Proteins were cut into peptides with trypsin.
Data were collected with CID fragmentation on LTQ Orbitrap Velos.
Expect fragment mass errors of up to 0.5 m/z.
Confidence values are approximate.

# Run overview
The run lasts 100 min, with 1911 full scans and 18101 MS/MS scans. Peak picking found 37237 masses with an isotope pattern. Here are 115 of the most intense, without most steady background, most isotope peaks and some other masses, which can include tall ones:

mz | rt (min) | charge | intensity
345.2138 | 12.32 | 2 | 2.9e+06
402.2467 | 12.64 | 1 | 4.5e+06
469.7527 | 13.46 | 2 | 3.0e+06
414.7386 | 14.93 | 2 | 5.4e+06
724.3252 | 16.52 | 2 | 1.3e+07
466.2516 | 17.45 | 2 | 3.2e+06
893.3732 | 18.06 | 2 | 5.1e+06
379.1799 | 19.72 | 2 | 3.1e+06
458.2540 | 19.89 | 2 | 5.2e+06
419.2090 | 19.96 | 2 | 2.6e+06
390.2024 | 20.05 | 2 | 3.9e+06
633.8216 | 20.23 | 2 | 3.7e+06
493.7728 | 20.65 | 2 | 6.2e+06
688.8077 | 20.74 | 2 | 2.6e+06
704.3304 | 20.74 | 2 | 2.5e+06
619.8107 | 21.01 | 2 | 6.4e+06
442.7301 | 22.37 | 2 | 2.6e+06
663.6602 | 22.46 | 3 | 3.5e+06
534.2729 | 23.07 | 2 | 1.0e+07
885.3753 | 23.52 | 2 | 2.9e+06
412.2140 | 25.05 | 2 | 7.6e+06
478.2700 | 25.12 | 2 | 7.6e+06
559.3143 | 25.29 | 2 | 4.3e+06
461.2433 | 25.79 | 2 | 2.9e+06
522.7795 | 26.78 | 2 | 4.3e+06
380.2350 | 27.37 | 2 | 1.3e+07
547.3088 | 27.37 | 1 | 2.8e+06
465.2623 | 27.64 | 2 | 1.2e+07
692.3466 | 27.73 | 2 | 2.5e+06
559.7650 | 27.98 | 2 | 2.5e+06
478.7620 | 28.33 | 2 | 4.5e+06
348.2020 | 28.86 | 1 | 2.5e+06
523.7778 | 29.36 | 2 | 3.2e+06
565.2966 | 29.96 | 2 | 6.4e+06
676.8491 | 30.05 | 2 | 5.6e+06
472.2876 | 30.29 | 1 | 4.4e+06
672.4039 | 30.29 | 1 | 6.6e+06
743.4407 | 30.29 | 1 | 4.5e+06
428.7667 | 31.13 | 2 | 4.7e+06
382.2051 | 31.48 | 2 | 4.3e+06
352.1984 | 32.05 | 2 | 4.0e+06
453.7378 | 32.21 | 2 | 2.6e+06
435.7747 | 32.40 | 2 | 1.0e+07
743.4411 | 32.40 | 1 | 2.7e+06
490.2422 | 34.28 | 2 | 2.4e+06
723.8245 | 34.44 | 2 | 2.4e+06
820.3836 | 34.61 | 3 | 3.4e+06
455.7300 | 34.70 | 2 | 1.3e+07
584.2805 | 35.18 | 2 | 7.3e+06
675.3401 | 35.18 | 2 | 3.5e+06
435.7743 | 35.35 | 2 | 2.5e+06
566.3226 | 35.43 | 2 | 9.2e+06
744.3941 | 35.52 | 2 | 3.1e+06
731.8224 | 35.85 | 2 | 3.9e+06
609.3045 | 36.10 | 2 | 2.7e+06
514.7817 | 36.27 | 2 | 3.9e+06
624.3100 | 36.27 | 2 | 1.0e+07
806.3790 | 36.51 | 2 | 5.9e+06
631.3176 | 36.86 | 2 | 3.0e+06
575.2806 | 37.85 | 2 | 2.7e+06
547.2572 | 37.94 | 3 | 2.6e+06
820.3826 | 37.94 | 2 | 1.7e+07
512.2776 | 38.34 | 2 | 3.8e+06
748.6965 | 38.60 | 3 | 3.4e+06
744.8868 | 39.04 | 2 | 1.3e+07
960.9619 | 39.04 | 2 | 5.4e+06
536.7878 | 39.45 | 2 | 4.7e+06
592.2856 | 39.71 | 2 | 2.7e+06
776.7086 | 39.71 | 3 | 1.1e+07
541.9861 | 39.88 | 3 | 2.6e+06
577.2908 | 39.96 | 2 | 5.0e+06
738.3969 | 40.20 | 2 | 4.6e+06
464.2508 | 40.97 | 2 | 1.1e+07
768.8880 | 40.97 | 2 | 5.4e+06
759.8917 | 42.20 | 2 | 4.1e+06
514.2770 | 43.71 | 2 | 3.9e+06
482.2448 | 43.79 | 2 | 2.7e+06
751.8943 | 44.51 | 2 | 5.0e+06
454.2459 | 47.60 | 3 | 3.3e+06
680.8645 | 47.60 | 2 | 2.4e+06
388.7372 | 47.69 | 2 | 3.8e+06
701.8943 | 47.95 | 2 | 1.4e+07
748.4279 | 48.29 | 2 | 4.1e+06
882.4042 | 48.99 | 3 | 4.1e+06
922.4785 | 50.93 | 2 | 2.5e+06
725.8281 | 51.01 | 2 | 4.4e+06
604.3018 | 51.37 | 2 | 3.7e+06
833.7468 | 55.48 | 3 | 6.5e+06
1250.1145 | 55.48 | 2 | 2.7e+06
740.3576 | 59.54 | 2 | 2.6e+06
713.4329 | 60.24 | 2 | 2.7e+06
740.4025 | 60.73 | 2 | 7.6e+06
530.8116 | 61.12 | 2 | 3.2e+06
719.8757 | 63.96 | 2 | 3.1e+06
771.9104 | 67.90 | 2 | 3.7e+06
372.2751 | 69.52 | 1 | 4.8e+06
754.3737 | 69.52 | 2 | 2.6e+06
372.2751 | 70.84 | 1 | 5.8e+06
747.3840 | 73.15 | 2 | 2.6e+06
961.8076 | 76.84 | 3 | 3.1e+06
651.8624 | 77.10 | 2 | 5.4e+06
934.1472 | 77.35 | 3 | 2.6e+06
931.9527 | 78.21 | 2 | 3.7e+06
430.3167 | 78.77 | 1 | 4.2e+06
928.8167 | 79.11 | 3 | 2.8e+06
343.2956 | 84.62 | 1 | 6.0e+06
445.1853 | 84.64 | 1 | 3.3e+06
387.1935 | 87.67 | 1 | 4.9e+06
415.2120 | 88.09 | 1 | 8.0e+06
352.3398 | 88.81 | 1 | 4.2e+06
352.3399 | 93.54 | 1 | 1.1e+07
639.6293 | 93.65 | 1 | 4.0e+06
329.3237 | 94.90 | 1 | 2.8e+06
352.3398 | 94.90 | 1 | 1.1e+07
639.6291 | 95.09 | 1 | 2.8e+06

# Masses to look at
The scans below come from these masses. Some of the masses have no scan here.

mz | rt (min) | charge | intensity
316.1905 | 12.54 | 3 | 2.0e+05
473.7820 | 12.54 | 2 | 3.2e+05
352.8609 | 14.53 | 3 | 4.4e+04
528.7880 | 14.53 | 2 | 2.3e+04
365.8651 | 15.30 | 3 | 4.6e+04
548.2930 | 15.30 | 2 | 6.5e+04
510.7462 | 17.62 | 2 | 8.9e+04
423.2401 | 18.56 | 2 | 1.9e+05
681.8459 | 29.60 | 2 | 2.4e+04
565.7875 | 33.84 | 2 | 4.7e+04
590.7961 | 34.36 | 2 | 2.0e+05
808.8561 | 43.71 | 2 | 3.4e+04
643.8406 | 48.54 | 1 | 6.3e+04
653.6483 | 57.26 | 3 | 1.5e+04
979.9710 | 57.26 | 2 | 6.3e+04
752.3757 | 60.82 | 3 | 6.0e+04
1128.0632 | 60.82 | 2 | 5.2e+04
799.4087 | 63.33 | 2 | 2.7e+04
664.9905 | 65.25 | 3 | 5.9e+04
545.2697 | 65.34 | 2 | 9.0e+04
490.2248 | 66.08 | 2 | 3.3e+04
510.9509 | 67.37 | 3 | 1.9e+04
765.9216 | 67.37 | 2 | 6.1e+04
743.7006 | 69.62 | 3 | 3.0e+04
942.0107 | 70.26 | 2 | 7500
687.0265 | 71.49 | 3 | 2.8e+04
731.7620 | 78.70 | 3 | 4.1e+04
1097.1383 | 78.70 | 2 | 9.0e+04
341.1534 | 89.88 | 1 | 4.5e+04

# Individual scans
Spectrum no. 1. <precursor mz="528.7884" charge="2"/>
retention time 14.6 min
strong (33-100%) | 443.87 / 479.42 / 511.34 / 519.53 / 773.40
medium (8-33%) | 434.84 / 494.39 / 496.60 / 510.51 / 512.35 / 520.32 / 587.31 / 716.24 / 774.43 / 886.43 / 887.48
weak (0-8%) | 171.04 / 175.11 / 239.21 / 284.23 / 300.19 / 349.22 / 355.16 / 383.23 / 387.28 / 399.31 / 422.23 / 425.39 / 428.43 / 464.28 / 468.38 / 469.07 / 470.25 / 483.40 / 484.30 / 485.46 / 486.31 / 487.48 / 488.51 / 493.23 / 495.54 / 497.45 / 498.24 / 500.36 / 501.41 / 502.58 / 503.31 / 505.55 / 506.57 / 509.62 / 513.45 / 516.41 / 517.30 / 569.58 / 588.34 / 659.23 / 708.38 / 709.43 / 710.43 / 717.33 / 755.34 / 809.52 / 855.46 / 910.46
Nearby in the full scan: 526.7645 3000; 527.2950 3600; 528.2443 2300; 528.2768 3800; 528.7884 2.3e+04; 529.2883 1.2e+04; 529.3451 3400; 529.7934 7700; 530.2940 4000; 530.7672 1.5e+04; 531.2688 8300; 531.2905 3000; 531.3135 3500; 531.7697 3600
Rank 1: VALGETHTTK
Estimated confidence: 0.99
Interpreted peaks:
171.04,b2
284.23,b3
349.22,y3
434.84,y8-H2O++
443.87,y8++
470.25,b5
479.42,y9++
486.31,y4
519.53,parent-H2O++
587.31,y5
588.34,y5 isotope
708.38,b7
716.24,y6
717.33,y6 isotope
755.34,y7-H2O
773.40,y7
774.43,y7 isotope
809.52,b8
886.43,y8
887.48,y8 isotope
910.46,b9

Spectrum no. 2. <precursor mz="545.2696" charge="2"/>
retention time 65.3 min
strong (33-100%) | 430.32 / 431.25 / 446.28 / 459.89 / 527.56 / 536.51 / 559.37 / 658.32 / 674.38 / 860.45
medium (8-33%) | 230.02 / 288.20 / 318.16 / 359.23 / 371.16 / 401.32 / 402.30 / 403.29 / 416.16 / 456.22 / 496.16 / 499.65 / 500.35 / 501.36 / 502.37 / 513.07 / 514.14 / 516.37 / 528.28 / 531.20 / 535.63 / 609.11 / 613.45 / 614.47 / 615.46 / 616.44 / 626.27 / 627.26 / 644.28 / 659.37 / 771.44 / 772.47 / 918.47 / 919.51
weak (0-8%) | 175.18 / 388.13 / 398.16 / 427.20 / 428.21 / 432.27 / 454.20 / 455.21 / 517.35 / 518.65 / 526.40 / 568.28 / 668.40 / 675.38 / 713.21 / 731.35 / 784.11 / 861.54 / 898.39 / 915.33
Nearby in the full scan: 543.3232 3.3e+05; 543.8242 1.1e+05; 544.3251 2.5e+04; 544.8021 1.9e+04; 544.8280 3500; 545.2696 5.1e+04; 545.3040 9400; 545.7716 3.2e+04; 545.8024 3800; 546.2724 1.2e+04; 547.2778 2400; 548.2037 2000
Rank 1: NN(deam)WDLSALR
Estimated confidence: 0.55
Alternative assignments: N(deam)NWDLSALR - 0.45
Interpreted peaks (best match):
175.18,y1
230.02,b2
288.20,y2
359.23,y3
388.13,a3
398.16,b3-H2O
416.16,b3
428.21,y4-H2O
446.28,y4
514.14,b4-NH3
531.20,b4
536.51,parent-H2O++
559.37,y5
626.27,b5-H2O
627.26,b5-NH3
644.28,b5
674.38,y6
675.38,y6 isotope
713.21,b6-H2O
731.35,b6
860.45,y7
861.54,y7 isotope
898.39,b8-NH3
915.33,b8

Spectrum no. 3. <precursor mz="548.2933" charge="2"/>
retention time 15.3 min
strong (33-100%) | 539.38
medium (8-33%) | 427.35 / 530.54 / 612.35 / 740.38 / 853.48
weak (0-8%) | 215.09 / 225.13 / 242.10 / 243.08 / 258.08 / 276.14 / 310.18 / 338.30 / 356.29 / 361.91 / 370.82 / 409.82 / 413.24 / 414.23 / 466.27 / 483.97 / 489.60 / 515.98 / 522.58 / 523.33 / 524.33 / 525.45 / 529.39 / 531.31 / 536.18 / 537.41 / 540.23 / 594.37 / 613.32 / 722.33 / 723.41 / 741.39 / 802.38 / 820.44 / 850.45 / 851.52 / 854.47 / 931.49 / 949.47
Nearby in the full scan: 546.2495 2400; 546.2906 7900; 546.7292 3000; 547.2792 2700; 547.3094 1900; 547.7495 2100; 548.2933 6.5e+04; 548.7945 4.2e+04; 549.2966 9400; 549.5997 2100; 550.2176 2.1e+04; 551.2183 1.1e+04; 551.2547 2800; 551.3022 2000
Rank 1: EIIQAQHEK
Estimated confidence: 0.99
Interpreted peaks:
215.09,a2
243.08,b2
276.14,y2
370.82,y6++
413.24,y3
414.23,y3 isotope
427.35,y7++
466.27,b4-H2O
483.97,y8++
523.33,y4-H2O
524.33,y4-NH3
525.45,y4-NH3 isotope
537.41,b5-H2O
539.38,parent-H2O++
612.35,y5
613.32,y5 isotope
723.41,y6-NH3
740.38,y6
741.39,y6 isotope
820.44,b7
853.48,y7
854.47,y7 isotope

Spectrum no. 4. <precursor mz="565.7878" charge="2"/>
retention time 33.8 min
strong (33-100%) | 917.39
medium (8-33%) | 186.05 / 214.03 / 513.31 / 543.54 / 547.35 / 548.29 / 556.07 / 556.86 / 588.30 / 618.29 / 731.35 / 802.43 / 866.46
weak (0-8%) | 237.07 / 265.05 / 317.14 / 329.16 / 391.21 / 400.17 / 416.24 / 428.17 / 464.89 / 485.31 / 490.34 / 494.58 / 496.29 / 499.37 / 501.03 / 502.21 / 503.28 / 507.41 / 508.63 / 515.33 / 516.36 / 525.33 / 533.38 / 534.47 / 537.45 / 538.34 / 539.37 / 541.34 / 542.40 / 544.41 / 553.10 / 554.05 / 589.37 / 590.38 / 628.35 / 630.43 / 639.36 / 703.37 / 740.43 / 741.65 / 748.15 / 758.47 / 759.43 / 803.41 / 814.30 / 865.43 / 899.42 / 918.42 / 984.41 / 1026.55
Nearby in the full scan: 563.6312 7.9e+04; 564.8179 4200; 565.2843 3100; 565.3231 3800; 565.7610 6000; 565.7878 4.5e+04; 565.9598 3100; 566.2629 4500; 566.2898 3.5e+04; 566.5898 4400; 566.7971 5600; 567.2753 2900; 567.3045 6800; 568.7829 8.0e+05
Rank 1: NVDALDGEAVK
Estimated confidence: 0.99
Interpreted peaks:
186.05,a2
214.03,b2
317.14,y3
329.16,b3
400.17,b4
496.29,b5-NH3
503.28,y5
513.31,b5
556.86,parent-H2O++
618.29,y6
628.35,b6
731.35,y7
802.43,y8
803.41,y8 isotope
814.30,b8
899.42,y9-H2O
917.39,y9
918.42,y9 isotope
984.41,b10

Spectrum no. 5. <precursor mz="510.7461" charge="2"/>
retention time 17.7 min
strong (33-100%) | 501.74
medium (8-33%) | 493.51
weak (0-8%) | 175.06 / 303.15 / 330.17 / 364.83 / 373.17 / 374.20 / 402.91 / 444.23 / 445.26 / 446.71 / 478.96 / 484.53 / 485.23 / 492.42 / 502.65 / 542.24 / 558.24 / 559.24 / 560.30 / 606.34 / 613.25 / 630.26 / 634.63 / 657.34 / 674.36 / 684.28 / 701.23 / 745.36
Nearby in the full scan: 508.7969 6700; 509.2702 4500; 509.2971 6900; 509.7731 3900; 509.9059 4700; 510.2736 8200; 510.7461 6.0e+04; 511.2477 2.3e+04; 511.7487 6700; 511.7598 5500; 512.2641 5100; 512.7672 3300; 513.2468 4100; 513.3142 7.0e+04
Rank 1: QFANDAAQR
Estimated confidence: 0.99
Interpreted peaks:
303.15,y2
373.17,y7++
374.20,y3
445.26,y4
446.71,y8++
501.74,parent-H2O++
558.24,b5-H2O
559.24,b5-NH3
560.30,y5
630.26,b6-NH3
674.36,y6
701.23,b7-NH3
745.36,y7

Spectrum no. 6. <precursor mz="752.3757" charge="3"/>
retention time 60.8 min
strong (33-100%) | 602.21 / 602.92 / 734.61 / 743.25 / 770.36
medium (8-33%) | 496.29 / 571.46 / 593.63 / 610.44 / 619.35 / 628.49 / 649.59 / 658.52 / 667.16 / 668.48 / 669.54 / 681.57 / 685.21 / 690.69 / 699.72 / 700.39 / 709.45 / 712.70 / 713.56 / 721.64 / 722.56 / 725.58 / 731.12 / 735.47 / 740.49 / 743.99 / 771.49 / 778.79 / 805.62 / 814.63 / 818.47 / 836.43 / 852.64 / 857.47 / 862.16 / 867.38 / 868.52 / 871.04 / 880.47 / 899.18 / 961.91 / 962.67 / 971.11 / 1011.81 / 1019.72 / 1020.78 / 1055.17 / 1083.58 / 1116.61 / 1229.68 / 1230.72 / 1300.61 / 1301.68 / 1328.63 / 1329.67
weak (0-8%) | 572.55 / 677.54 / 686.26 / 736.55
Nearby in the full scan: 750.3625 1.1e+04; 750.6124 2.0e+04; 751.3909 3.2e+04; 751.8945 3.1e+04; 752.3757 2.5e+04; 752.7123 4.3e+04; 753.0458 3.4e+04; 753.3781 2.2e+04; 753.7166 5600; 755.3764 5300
Rank 1: SQVSLLAASPAFSEGTNVDYAK
Estimated confidence: 0.99
Interpreted peaks:
496.29,y4
610.44,b6-H2O
628.49,b6
699.72,y13++
709.45,y6
743.25,y14++
770.36,b8
771.49,b8 isotope
778.79,y15++
814.63,y16++
857.47,b9
867.38,y8
868.52,y8 isotope
871.04,y17++
880.47,b18++
971.11,y19++
1019.72,b20++
1055.17,b21++
1083.58,y10
1230.72,y11

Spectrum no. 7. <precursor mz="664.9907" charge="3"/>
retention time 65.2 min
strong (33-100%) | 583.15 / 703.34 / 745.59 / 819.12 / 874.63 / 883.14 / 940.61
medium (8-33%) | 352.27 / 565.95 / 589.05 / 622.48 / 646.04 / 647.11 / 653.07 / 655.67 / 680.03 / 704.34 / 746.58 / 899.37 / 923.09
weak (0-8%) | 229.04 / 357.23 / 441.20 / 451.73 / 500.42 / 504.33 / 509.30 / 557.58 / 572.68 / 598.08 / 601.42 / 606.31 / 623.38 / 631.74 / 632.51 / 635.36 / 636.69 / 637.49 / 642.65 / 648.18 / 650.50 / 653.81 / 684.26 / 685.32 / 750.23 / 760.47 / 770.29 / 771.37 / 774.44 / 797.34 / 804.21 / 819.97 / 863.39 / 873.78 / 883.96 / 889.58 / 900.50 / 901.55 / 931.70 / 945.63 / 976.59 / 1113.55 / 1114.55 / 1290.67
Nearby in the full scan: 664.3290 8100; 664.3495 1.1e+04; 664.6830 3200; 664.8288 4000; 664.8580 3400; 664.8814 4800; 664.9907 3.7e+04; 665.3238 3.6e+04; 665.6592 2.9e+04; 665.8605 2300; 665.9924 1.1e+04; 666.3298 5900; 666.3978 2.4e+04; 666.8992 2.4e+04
Rank 1: LDQFMDLIDKAPEDSQK
Estimated confidence: 0.99
Interpreted peaks:
229.04,b2
352.27,y6++
357.23,b3
451.73,y8++
504.33,b4
509.30,y9++
565.95,y10++
583.15,y15-H2O+++
589.05,y15+++ or y5-NH3
606.31,y5
622.48,y11++
635.36,b5
646.04,b11++
680.03,y12++
703.34,y6
704.34,y6 isotope
745.59,y13++
750.23,b6
774.44,y7
819.12,y14++
863.39,b7
883.14,y15++
940.61,y16++
976.59,b8
1290.67,b11

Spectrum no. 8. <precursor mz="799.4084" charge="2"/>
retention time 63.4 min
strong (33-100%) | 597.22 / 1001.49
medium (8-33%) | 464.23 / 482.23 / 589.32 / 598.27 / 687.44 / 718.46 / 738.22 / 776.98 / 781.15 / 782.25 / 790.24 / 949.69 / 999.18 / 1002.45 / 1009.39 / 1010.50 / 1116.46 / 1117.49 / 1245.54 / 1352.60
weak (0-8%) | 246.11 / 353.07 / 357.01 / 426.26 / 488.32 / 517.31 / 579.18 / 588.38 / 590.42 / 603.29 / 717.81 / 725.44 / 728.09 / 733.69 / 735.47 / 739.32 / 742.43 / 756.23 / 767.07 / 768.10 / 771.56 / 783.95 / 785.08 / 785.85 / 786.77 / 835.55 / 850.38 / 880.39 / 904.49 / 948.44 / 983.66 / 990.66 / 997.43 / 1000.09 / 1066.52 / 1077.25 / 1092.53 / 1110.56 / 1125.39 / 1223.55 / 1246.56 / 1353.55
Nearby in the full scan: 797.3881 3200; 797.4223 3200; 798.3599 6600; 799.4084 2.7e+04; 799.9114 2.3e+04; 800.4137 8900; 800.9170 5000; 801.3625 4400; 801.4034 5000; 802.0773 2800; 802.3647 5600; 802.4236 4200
Rank 1: (pyro)-QLKEDPWETIEVK
Estimated confidence: 0.99
Interpreted peaks:
246.11,y2
353.07,b3
464.23,b4-H2O
482.23,b4
488.32,y4
579.18,b5-H2O
589.32,y5
590.42,y5 isotope
597.22,b5
598.27,b5 isotope
687.44,y11++
718.46,y6
790.24,parent-H2O++
880.39,b7
904.49,y7
1001.49,y8
1002.45,y8 isotope
1009.39,b8
1092.53,b9-H2O
1110.56,b9
1116.46,y9
1117.49,y9 isotope
1223.55,b10
1245.54,y10
1246.56,y10 isotope
1352.60,b11
1353.55,b11 isotope

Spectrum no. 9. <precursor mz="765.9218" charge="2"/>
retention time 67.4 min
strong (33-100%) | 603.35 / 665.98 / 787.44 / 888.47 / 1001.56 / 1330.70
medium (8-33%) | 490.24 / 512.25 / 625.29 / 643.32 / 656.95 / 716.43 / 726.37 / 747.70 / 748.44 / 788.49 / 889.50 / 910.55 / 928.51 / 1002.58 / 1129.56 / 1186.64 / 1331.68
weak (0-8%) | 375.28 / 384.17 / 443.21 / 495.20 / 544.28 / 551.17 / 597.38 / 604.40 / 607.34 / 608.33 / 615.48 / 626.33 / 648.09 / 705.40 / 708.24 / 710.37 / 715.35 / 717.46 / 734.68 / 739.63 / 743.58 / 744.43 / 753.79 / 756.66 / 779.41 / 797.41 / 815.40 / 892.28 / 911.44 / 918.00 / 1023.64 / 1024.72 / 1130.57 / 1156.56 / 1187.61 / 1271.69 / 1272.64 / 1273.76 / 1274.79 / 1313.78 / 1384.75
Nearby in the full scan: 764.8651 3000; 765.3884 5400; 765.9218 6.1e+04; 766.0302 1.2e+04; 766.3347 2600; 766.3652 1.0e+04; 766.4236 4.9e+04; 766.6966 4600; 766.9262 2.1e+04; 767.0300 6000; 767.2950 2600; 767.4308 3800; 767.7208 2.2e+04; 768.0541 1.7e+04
Rank 1: TVGSGQITAILDDIK
Estimated confidence: 0.99
Interpreted peaks:
375.28,y3
384.17,b5-H2O
490.24,y4
512.25,b6-H2O
603.35,y5
604.40,y5 isotope
625.29,b7-H2O
643.32,b7
656.95,y13-H2O++
665.98,y13++
715.35,y14++
716.43,y6
717.46,y6 isotope
726.37,b8-H2O
744.43,b8
787.44,y7
788.49,y7 isotope
797.41,b9-H2O
815.40,b9
888.47,y8
889.50,y8 isotope
910.55,b10-H2O
928.51,b10
1001.56,y9
1002.58,y9 isotope
1023.64,b11-H2O
1129.56,y10
1130.57,y10 isotope
1156.56,b12
1186.64,y11
1187.61,y11 isotope
1271.69,b13
1272.64,b13 isotope
1273.76,y12
1274.79,y12 isotope
1330.70,y13
1331.68,y13 isotope
1384.75,b14

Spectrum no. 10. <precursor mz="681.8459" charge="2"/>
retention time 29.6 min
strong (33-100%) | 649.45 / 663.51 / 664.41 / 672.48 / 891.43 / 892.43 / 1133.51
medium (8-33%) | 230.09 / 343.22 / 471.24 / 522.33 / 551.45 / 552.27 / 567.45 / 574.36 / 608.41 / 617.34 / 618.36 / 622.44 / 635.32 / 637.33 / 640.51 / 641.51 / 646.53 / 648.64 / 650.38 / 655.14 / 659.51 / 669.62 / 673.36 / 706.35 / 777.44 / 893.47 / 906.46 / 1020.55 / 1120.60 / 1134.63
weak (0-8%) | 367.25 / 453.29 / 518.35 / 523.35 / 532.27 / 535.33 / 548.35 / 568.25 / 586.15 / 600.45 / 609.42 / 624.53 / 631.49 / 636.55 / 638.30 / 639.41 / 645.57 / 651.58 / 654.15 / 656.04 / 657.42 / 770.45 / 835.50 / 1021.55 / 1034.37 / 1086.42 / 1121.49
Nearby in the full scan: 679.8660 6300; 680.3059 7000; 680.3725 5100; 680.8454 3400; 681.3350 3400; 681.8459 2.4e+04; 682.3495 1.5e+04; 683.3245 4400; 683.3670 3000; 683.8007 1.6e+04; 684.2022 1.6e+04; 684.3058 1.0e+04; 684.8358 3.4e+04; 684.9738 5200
Rank 1: TQLQDAASTASAAK
Estimated confidence: 0.99
Interpreted peaks:
230.09,b2
343.22,b3
453.29,b4-H2O
471.24,b4
548.35,y6
567.45,y12++
586.15,b5
617.34,y7-H2O
622.44,y13-H2O++
631.49,y13++
635.32,y7
657.42,b6
672.48,parent-H2O++
706.35,y8
777.44,y9
892.43,y10
893.47,y10 isotope
1020.55,y11
1021.55,y11 isotope
1133.51,y12
1134.63,y12 isotope

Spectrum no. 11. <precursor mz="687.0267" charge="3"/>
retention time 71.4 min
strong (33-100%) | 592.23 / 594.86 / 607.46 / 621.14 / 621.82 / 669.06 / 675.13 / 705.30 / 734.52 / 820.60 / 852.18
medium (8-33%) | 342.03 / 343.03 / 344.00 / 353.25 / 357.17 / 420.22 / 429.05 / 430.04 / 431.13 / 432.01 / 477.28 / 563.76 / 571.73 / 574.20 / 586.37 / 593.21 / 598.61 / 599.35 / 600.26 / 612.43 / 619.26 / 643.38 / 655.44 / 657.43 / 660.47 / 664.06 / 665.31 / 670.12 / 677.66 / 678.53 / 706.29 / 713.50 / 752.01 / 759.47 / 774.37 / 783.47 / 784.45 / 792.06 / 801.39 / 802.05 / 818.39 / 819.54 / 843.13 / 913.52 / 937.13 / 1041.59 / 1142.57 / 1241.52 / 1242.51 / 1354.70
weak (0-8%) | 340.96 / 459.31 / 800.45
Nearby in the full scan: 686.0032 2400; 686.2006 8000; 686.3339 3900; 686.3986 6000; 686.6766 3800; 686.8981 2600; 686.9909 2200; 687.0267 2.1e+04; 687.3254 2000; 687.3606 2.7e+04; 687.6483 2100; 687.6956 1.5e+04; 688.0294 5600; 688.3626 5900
Rank 1: DAGLTVNDIDKVILN(deam)GGSTR
Estimated confidence: 0.99
Interpreted peaks:
353.25,y7++
357.17,b4
420.22,y4
477.28,y5
571.73,b11++ or y11-H2O++
574.20,y6-H2O
592.23,y6
593.21,y6 isotope
612.43,b12-H2O++
621.14,b12++
669.06,b13-H2O++
705.30,y7
706.29,y7 isotope
734.52,b14++
752.01,y14++
792.06,b15++
800.45,y8-H2O
801.39,y15++ or y8-NH3
818.39,y8
819.54,y8 isotope
820.60,b16++
852.18,y16++
937.13,y18++
1142.57,b11
1241.52,b12
1242.51,b12 isotope
1354.70,b13

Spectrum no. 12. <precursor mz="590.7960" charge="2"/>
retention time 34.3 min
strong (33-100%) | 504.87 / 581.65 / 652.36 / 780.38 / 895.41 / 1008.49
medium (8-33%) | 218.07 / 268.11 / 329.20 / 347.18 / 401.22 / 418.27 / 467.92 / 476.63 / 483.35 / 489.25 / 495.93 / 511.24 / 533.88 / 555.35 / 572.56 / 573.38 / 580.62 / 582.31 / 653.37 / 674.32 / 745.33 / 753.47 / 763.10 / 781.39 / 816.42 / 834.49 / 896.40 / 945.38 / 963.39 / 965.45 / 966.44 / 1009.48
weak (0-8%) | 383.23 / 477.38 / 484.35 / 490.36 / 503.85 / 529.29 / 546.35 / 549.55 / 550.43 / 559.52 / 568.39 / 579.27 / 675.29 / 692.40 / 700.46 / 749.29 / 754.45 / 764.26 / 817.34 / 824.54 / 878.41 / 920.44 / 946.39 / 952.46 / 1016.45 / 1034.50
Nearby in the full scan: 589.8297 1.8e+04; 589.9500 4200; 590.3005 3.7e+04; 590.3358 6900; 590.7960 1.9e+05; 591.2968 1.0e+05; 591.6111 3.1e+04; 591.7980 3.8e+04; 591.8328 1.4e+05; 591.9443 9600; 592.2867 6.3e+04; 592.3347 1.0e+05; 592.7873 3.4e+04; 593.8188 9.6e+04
Rank 1: ATIDQYAAEAK
Estimated confidence: 0.99
Interpreted peaks:
218.07,y2
268.11,b3-H2O
329.20,y3-H2O
347.18,y3
383.23,b4-H2O
401.22,b4
418.27,y4
489.25,y5
490.36,y5 isotope
495.93,y9-H2O++
504.87,y9++
511.24,b5-H2O
529.29,b5
555.35,y10++
581.65,parent-H2O++
652.36,y6
653.37,y6 isotope
674.32,b6-H2O
692.40,b6
745.33,b7-H2O
780.38,y7
781.39,y7 isotope
816.42,b8-H2O
834.49,b8
878.41,y8-NH3
895.41,y8
896.40,y8 isotope
945.38,b9-H2O
963.39,b9
1008.49,y9
1009.48,y9 isotope
1016.45,b10-H2O
1034.50,b10

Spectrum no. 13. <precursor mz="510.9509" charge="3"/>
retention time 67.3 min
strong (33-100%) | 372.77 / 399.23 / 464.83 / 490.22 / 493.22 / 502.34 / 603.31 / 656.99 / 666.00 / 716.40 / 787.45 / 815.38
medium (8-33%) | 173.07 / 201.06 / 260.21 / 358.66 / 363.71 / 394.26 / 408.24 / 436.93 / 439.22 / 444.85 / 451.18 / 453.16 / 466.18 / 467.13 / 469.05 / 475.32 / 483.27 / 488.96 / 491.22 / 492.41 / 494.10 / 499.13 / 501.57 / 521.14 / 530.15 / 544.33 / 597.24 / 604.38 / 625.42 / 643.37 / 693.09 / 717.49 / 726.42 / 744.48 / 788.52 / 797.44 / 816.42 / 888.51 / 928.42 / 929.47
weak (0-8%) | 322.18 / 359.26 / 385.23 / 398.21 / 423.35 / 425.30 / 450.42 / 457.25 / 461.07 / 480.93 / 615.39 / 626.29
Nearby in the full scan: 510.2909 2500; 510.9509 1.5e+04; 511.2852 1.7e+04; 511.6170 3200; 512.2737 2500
Same neutral mass as scan 9, at another charge and at about the same time. Shared peaks include scan 9's b9, b10, y4, y5, y6, y7, y8 and y13++.
Rank 1: TVGSGQITAILDDIK
Estimated confidence: 0.99
Interpreted peaks:
173.07,a2
201.06,b2
260.21,y2
322.18,b7++
358.66,y6++
363.71,b8-H2O++
372.77,b8++
394.26,y7++
399.23,b9-H2O++
408.24,b9++
444.85,y8++
464.83,b10++
490.22,y4
491.22,y4 isotope
492.41,y9-H2O++
501.57,y9++
530.15,b6
603.31,y5
604.38,y5 isotope
643.37,b7
666.00,y13++
693.09,b14++
716.40,y6
717.49,y6 isotope
744.48,b8
787.45,y7
788.52,y7 isotope
797.44,b9-H2O
815.38,b9
816.42,b9 isotope
888.51,y8
928.42,b10
929.47,b10 isotope

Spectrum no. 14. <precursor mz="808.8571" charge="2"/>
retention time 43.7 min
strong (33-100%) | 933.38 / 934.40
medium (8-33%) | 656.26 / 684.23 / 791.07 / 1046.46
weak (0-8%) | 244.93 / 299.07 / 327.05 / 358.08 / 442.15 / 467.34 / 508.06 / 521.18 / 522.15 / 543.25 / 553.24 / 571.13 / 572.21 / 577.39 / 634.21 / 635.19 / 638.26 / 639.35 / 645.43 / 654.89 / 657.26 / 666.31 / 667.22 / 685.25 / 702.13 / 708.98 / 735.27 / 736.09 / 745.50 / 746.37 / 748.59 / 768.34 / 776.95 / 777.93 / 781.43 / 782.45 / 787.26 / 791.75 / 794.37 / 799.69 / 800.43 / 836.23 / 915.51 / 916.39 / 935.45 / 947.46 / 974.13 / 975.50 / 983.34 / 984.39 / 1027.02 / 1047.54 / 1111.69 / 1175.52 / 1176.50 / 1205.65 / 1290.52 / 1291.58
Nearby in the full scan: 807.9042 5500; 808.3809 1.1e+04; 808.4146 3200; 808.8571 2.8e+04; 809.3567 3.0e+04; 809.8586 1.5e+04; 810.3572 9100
Rank 1: YYDELPTTGDETGR
Estimated confidence: 0.99
Interpreted peaks:
299.07,a2
442.15,b3
571.13,b4
572.21,b4 isotope
634.21,y6
635.19,y6 isotope
656.26,a5
666.31,b5-H2O
667.22,b5-H2O isotope
684.23,b5
685.25,b5 isotope
735.27,y7
736.09,y7 isotope
836.23,y8
915.51,y9-H2O
933.38,y9
934.40,y9 isotope
983.34,b8
984.39,b8 isotope
1046.46,y10
1047.54,y10 isotope
1175.52,y11
1176.50,y11 isotope
1290.52,y12
1291.58,y12 isotope

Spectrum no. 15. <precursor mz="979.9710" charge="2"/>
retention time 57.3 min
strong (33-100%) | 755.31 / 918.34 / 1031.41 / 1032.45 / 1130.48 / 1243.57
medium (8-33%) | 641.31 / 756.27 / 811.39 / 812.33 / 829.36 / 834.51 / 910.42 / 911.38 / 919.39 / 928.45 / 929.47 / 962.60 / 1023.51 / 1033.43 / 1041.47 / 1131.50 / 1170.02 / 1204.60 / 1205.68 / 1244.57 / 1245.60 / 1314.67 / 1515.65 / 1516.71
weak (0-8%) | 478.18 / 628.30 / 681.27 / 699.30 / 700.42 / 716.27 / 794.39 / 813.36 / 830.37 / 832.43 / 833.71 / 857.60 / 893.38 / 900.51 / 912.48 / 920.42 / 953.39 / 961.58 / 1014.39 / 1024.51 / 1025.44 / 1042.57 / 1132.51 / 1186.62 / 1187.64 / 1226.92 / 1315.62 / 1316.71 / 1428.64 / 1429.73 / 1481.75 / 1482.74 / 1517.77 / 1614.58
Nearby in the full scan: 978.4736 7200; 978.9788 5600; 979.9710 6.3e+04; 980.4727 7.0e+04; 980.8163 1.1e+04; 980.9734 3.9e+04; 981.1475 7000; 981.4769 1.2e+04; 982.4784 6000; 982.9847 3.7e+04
Rank 1: AGSEVSNALVLYNYSDEK
Estimated confidence: 0.99
Interpreted peaks:
478.18,y4
628.30,b7-NH3
641.31,y5
699.30,b8-NH3
700.42,b8-NH3 isotope
716.27,b8
755.31,y6
756.27,y6 isotope
811.39,b9-H2O
812.33,b9-NH3
813.36,b9-NH3 isotope
829.36,b9
830.37,b9 isotope
910.42,b10-H2O
911.38,b10-NH3
912.48,b10-NH3 isotope
918.34,y7
919.39,y7 isotope
928.45,b10
929.47,b10 isotope
1014.39,y8-NH3
1023.51,b11-H2O
1031.41,y8
1032.45,y8 isotope
1041.47,b11
1042.57,b11 isotope
1130.48,y9
1131.50,y9 isotope
1186.62,b12-H2O
1187.64,b12-NH3
1204.60,b12
1243.57,y10
1244.57,y10 isotope
1314.67,y11
1315.62,y11 isotope
1428.64,y12
1429.73,y12 isotope
1481.75,b14
1482.74,b14 isotope
1515.65,y13
1516.71,y13 isotope

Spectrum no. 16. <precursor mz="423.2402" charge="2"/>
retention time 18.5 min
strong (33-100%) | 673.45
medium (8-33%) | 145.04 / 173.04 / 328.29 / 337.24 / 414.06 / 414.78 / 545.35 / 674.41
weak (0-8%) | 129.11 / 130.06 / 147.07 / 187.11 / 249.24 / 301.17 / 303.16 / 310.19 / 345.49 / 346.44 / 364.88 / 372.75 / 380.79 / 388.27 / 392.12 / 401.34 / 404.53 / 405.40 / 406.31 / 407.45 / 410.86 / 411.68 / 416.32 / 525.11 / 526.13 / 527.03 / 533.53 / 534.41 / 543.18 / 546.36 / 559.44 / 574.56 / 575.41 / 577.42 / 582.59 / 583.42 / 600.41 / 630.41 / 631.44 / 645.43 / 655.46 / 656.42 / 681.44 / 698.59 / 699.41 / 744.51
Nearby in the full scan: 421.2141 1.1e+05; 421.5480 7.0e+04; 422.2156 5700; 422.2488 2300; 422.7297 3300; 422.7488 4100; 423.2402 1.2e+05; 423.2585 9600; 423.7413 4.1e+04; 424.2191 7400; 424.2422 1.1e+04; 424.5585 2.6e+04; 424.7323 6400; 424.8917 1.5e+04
Rank 1: TAQELGVK
Estimated confidence: 0.99
Interpreted peaks:
145.04,a2
147.07,y1
173.04,b2
303.16,y3
328.29,y6-H2O++
337.24,y6++
372.75,y7++
414.06,parent-H2O++
416.32,y4
526.13,b5-NH3
543.18,b5
545.35,y5
546.36,y5 isotope
583.42,b6-NH3
600.41,b6
656.42,y6-NH3
673.45,y6
674.41,y6 isotope
699.41,b7
744.51,y7

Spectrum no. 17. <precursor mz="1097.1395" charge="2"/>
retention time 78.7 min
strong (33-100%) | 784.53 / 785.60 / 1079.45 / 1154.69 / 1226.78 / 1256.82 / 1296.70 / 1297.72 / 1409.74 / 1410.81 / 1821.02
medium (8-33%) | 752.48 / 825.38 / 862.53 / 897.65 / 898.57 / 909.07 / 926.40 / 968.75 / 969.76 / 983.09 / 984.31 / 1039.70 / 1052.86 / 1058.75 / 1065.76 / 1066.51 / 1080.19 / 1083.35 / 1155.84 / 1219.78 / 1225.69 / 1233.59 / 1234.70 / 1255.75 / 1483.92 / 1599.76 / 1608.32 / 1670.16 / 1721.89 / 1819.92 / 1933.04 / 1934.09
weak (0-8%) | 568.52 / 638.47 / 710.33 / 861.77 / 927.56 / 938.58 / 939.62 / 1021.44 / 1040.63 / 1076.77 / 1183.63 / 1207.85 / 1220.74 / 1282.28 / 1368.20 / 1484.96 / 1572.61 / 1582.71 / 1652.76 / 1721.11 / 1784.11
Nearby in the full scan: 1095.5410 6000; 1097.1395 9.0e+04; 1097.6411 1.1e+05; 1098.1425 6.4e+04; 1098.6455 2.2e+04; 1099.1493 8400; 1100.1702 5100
Rank 1: ALLIIADDITGEALPTLVLNK
Estimated confidence: 0.99
Interpreted peaks:
568.52,y5-H2O
710.33,b7
784.53,y7
785.60,y7 isotope
825.38,b8
897.65,y8
938.58,b9
968.75,y9
1039.70,b10
1052.86,y20-H2O++
1154.69,y11
1155.84,y11 isotope
1225.69,b12
1255.75,y12
1296.70,b13
1409.74,b14
1483.92,y14
1484.96,y14 isotope
1652.76,y16-NH3
1721.11,b17
1819.92,b18
1933.04,b19

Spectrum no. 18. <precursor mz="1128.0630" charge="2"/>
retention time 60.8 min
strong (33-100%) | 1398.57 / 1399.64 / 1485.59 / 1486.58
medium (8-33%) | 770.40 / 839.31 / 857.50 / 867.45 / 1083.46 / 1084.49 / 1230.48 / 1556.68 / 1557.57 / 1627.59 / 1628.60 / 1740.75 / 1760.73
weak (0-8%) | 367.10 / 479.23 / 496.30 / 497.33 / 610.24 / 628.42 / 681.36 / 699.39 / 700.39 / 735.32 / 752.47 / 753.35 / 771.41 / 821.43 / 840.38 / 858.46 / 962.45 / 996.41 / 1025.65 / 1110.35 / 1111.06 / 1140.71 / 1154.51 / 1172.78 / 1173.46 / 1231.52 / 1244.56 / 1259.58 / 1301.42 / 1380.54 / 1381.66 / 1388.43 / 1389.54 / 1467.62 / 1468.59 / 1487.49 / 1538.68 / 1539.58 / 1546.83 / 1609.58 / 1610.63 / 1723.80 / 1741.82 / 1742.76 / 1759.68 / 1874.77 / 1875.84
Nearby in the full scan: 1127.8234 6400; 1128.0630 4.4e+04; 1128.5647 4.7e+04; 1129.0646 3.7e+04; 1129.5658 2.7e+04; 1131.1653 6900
Same neutral mass as scan 6, in a different charge state and at about the same time. The peaks in common include that scan's b6, b8, b9, y4, y8, y10 and y11.
Rank 1: SQVSLLAASPAFSEGTNVDYAK
Estimated confidence: 0.99
Interpreted peaks:
479.23,y4-NH3
496.30,y4
610.24,b6-H2O
628.42,b6
681.36,b7-H2O
699.39,b7
700.39,b7 isotope
752.47,b8-H2O
770.40,b8
771.41,b8 isotope
839.31,b9-H2O
857.50,b9
858.46,b9 isotope
867.45,y8
996.41,y9
1025.65,b11
1083.46,y10
1154.51,b12-H2O
1230.48,y11
1231.52,y11 isotope
1259.58,b13
1301.42,y12
1380.54,y13-H2O
1398.57,y13
1399.64,y13 isotope
1467.62,y14-H2O
1485.59,y14
1486.58,y14 isotope
1538.68,y15-H2O
1546.83,b16
1556.68,y15
1557.57,y15 isotope
1627.59,y16
1628.60,y16 isotope
1723.80,y17-NH3
1740.75,y17
1874.77,b19
1875.84,b19 isotope

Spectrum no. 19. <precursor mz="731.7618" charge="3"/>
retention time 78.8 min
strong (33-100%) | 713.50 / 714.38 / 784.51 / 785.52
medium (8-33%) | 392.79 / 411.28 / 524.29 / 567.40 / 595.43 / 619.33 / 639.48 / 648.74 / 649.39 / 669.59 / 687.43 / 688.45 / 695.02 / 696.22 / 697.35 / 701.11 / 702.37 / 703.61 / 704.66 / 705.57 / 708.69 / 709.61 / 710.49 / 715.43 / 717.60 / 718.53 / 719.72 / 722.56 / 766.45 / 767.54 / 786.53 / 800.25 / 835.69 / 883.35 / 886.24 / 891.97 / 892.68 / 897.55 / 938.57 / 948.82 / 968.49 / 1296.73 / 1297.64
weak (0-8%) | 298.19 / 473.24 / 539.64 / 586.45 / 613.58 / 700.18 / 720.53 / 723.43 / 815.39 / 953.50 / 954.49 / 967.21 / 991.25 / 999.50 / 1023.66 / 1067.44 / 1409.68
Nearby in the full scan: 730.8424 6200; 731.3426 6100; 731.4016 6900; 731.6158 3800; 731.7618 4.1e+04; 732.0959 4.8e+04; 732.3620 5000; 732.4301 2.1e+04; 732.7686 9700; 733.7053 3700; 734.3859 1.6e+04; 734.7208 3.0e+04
The same neutral mass as scan 17, at another charge and at about the same time. Recurring here: that scan's b7, b9, b13, b14, y7, y8 and y9.
Rank 1: ALLIIADDITGEALPTLVLNK
Estimated confidence: 0.99
Interpreted peaks:
298.19,b3
392.79,y7++
411.28,b4
473.24,y4
524.29,b5
567.40,a6
586.45,y5
595.43,b6
613.58,b12++
619.33,y12-H2O++
648.74,b13++
687.43,y6
705.57,b14++
710.49,b7
766.45,y7-H2O
784.51,y7
785.52,y7 isotope
800.25,y15++
835.69,y16++
891.97,y17++
897.55,y8
938.57,b9
948.82,y18++
967.21,b19++
968.49,y9
1296.73,b13
1297.64,b13 isotope
1409.68,b14

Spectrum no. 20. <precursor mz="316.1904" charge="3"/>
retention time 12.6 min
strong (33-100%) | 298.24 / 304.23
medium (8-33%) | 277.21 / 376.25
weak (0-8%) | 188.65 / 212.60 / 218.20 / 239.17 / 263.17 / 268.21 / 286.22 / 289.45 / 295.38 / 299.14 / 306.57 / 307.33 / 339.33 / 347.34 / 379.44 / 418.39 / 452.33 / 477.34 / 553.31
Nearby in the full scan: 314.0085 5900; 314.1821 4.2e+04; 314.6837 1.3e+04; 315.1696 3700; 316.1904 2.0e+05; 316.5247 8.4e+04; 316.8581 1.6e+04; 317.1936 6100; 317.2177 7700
Rank 1: EKVLTSAAK
Estimated confidence: 0.99
Interpreted peaks:
188.65,y4++
239.17,y5++
277.21,b5-H2O++
289.45,y3
376.25,y4
452.33,b4-H2O
477.34,y5

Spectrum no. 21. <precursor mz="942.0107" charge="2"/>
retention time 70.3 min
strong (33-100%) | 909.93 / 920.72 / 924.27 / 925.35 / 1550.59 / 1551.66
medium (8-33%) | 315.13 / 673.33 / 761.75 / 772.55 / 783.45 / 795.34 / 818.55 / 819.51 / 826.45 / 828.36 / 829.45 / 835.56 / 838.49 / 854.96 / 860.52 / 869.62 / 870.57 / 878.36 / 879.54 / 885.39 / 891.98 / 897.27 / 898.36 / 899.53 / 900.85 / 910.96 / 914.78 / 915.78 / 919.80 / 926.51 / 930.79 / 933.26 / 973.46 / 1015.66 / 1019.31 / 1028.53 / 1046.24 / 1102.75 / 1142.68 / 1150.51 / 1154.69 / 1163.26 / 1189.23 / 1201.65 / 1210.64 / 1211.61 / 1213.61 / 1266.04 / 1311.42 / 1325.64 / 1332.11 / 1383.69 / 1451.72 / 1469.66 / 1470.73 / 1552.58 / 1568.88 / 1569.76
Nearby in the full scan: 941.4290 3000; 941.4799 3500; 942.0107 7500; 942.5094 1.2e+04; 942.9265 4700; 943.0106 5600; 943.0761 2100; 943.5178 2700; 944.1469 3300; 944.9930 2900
Rank 1: TAVVEGLAQEIVDGSVPAK
Estimated confidence: 0.99
Interpreted peaks:
315.13,y3
673.33,y7
772.55,y8
869.62,b9
885.39,y9
933.26,parent-H2O++
1142.68,y11
1210.64,b12
1213.61,y12
1325.64,b13
1383.69,y14
1451.72,b15-H2O
1469.66,b15
1470.73,b15 isotope
1568.88,b16
1569.76,b16 isotope

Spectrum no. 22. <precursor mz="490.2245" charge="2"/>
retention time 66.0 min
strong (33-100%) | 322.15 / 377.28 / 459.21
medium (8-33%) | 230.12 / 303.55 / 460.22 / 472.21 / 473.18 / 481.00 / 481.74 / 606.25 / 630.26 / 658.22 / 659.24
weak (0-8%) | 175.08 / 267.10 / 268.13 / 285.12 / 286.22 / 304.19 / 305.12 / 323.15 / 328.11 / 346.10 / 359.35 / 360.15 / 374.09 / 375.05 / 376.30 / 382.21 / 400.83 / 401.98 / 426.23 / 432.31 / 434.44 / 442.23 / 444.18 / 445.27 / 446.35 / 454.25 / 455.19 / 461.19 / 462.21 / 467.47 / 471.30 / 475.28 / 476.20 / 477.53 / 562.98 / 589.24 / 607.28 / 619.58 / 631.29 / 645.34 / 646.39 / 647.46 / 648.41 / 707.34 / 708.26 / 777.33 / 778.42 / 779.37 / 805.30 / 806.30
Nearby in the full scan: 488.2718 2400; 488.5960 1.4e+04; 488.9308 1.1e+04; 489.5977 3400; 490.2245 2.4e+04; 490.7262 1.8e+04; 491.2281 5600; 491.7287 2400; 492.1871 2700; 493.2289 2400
Rank 1: no confident match

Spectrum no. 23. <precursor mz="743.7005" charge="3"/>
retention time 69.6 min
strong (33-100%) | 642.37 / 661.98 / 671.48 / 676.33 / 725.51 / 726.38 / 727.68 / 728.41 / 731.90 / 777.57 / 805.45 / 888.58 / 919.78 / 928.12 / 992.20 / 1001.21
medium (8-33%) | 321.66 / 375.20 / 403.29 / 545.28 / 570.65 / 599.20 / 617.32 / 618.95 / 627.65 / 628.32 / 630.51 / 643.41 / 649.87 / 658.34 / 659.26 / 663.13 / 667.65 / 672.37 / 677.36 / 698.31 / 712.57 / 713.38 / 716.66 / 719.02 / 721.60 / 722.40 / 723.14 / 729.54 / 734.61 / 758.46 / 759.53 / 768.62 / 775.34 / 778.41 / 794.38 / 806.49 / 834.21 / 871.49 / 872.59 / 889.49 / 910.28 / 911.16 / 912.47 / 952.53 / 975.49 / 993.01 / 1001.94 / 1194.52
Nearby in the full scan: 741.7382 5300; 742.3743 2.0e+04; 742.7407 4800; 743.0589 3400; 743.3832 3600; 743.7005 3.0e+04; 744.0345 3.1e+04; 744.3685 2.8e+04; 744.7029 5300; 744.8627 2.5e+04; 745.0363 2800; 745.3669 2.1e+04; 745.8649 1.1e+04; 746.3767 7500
Rank 1: DLYGNIVLSGGSTM(ox)FPSIADR
Estimated confidence: 0.99
Interpreted peaks:
403.29,y7++
545.28,b11++ or b5-H2O
570.65,y10++
599.20,y11++
630.51,b13-H2O++
658.34,y6
659.26,b6-NH3
671.48,y13++
676.33,b6
677.36,b6 isotope
727.68,y14++
758.46,b7-NH3
775.34,b7
777.57,y15++
805.45,y7
806.49,y7 isotope
834.21,y16++
871.49,b8-NH3
888.58,b8
889.49,b8 isotope
919.78,y18++
952.53,y8
975.49,b9
1001.21,y19++

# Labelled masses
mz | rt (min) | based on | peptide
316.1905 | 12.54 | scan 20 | EKVLTSAAK
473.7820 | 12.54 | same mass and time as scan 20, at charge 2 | EKVLTSAAK
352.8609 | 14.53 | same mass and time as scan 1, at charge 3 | VALGETHTTK
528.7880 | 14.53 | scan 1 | VALGETHTTK
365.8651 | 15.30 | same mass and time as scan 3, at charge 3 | EIIQAQHEK
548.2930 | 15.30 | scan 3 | EIIQAQHEK
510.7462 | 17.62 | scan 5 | QFANDAAQR
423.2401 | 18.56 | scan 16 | TAQELGVK
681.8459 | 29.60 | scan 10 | TQLQDAASTASAAK
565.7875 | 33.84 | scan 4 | NVDALDGEAVK
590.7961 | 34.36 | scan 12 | ATIDQYAAEAK
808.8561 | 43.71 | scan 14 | YYDELPTTGDETGR
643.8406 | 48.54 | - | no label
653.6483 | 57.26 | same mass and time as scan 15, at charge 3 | AGSEVSNALVLYNYSDEK
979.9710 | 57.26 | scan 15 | AGSEVSNALVLYNYSDEK
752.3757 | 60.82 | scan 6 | SQVSLLAASPAFSEGTNVDYAK
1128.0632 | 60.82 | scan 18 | SQVSLLAASPAFSEGTNVDYAK
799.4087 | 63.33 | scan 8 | (pyro)-QLKEDPWETIEVK
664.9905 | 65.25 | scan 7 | LDQFMDLIDKAPEDSQK
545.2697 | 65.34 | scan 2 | NN(deam)WDLSALR (site uncertain)
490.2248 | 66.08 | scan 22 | no label
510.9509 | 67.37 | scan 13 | TVGSGQITAILDDIK
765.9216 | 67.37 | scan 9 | TVGSGQITAILDDIK
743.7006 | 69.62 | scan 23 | DLYGNIVLSGGSTM(ox)FPSIADR
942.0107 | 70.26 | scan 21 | TAVVEGLAQEIVDGSVPAK
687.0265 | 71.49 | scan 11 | DAGLTVNDIDKVILN(deam)GGSTR
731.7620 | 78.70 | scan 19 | ALLIIADDITGEALPTLVLNK
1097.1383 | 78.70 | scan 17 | ALLIIADDITGEALPTLVLNK
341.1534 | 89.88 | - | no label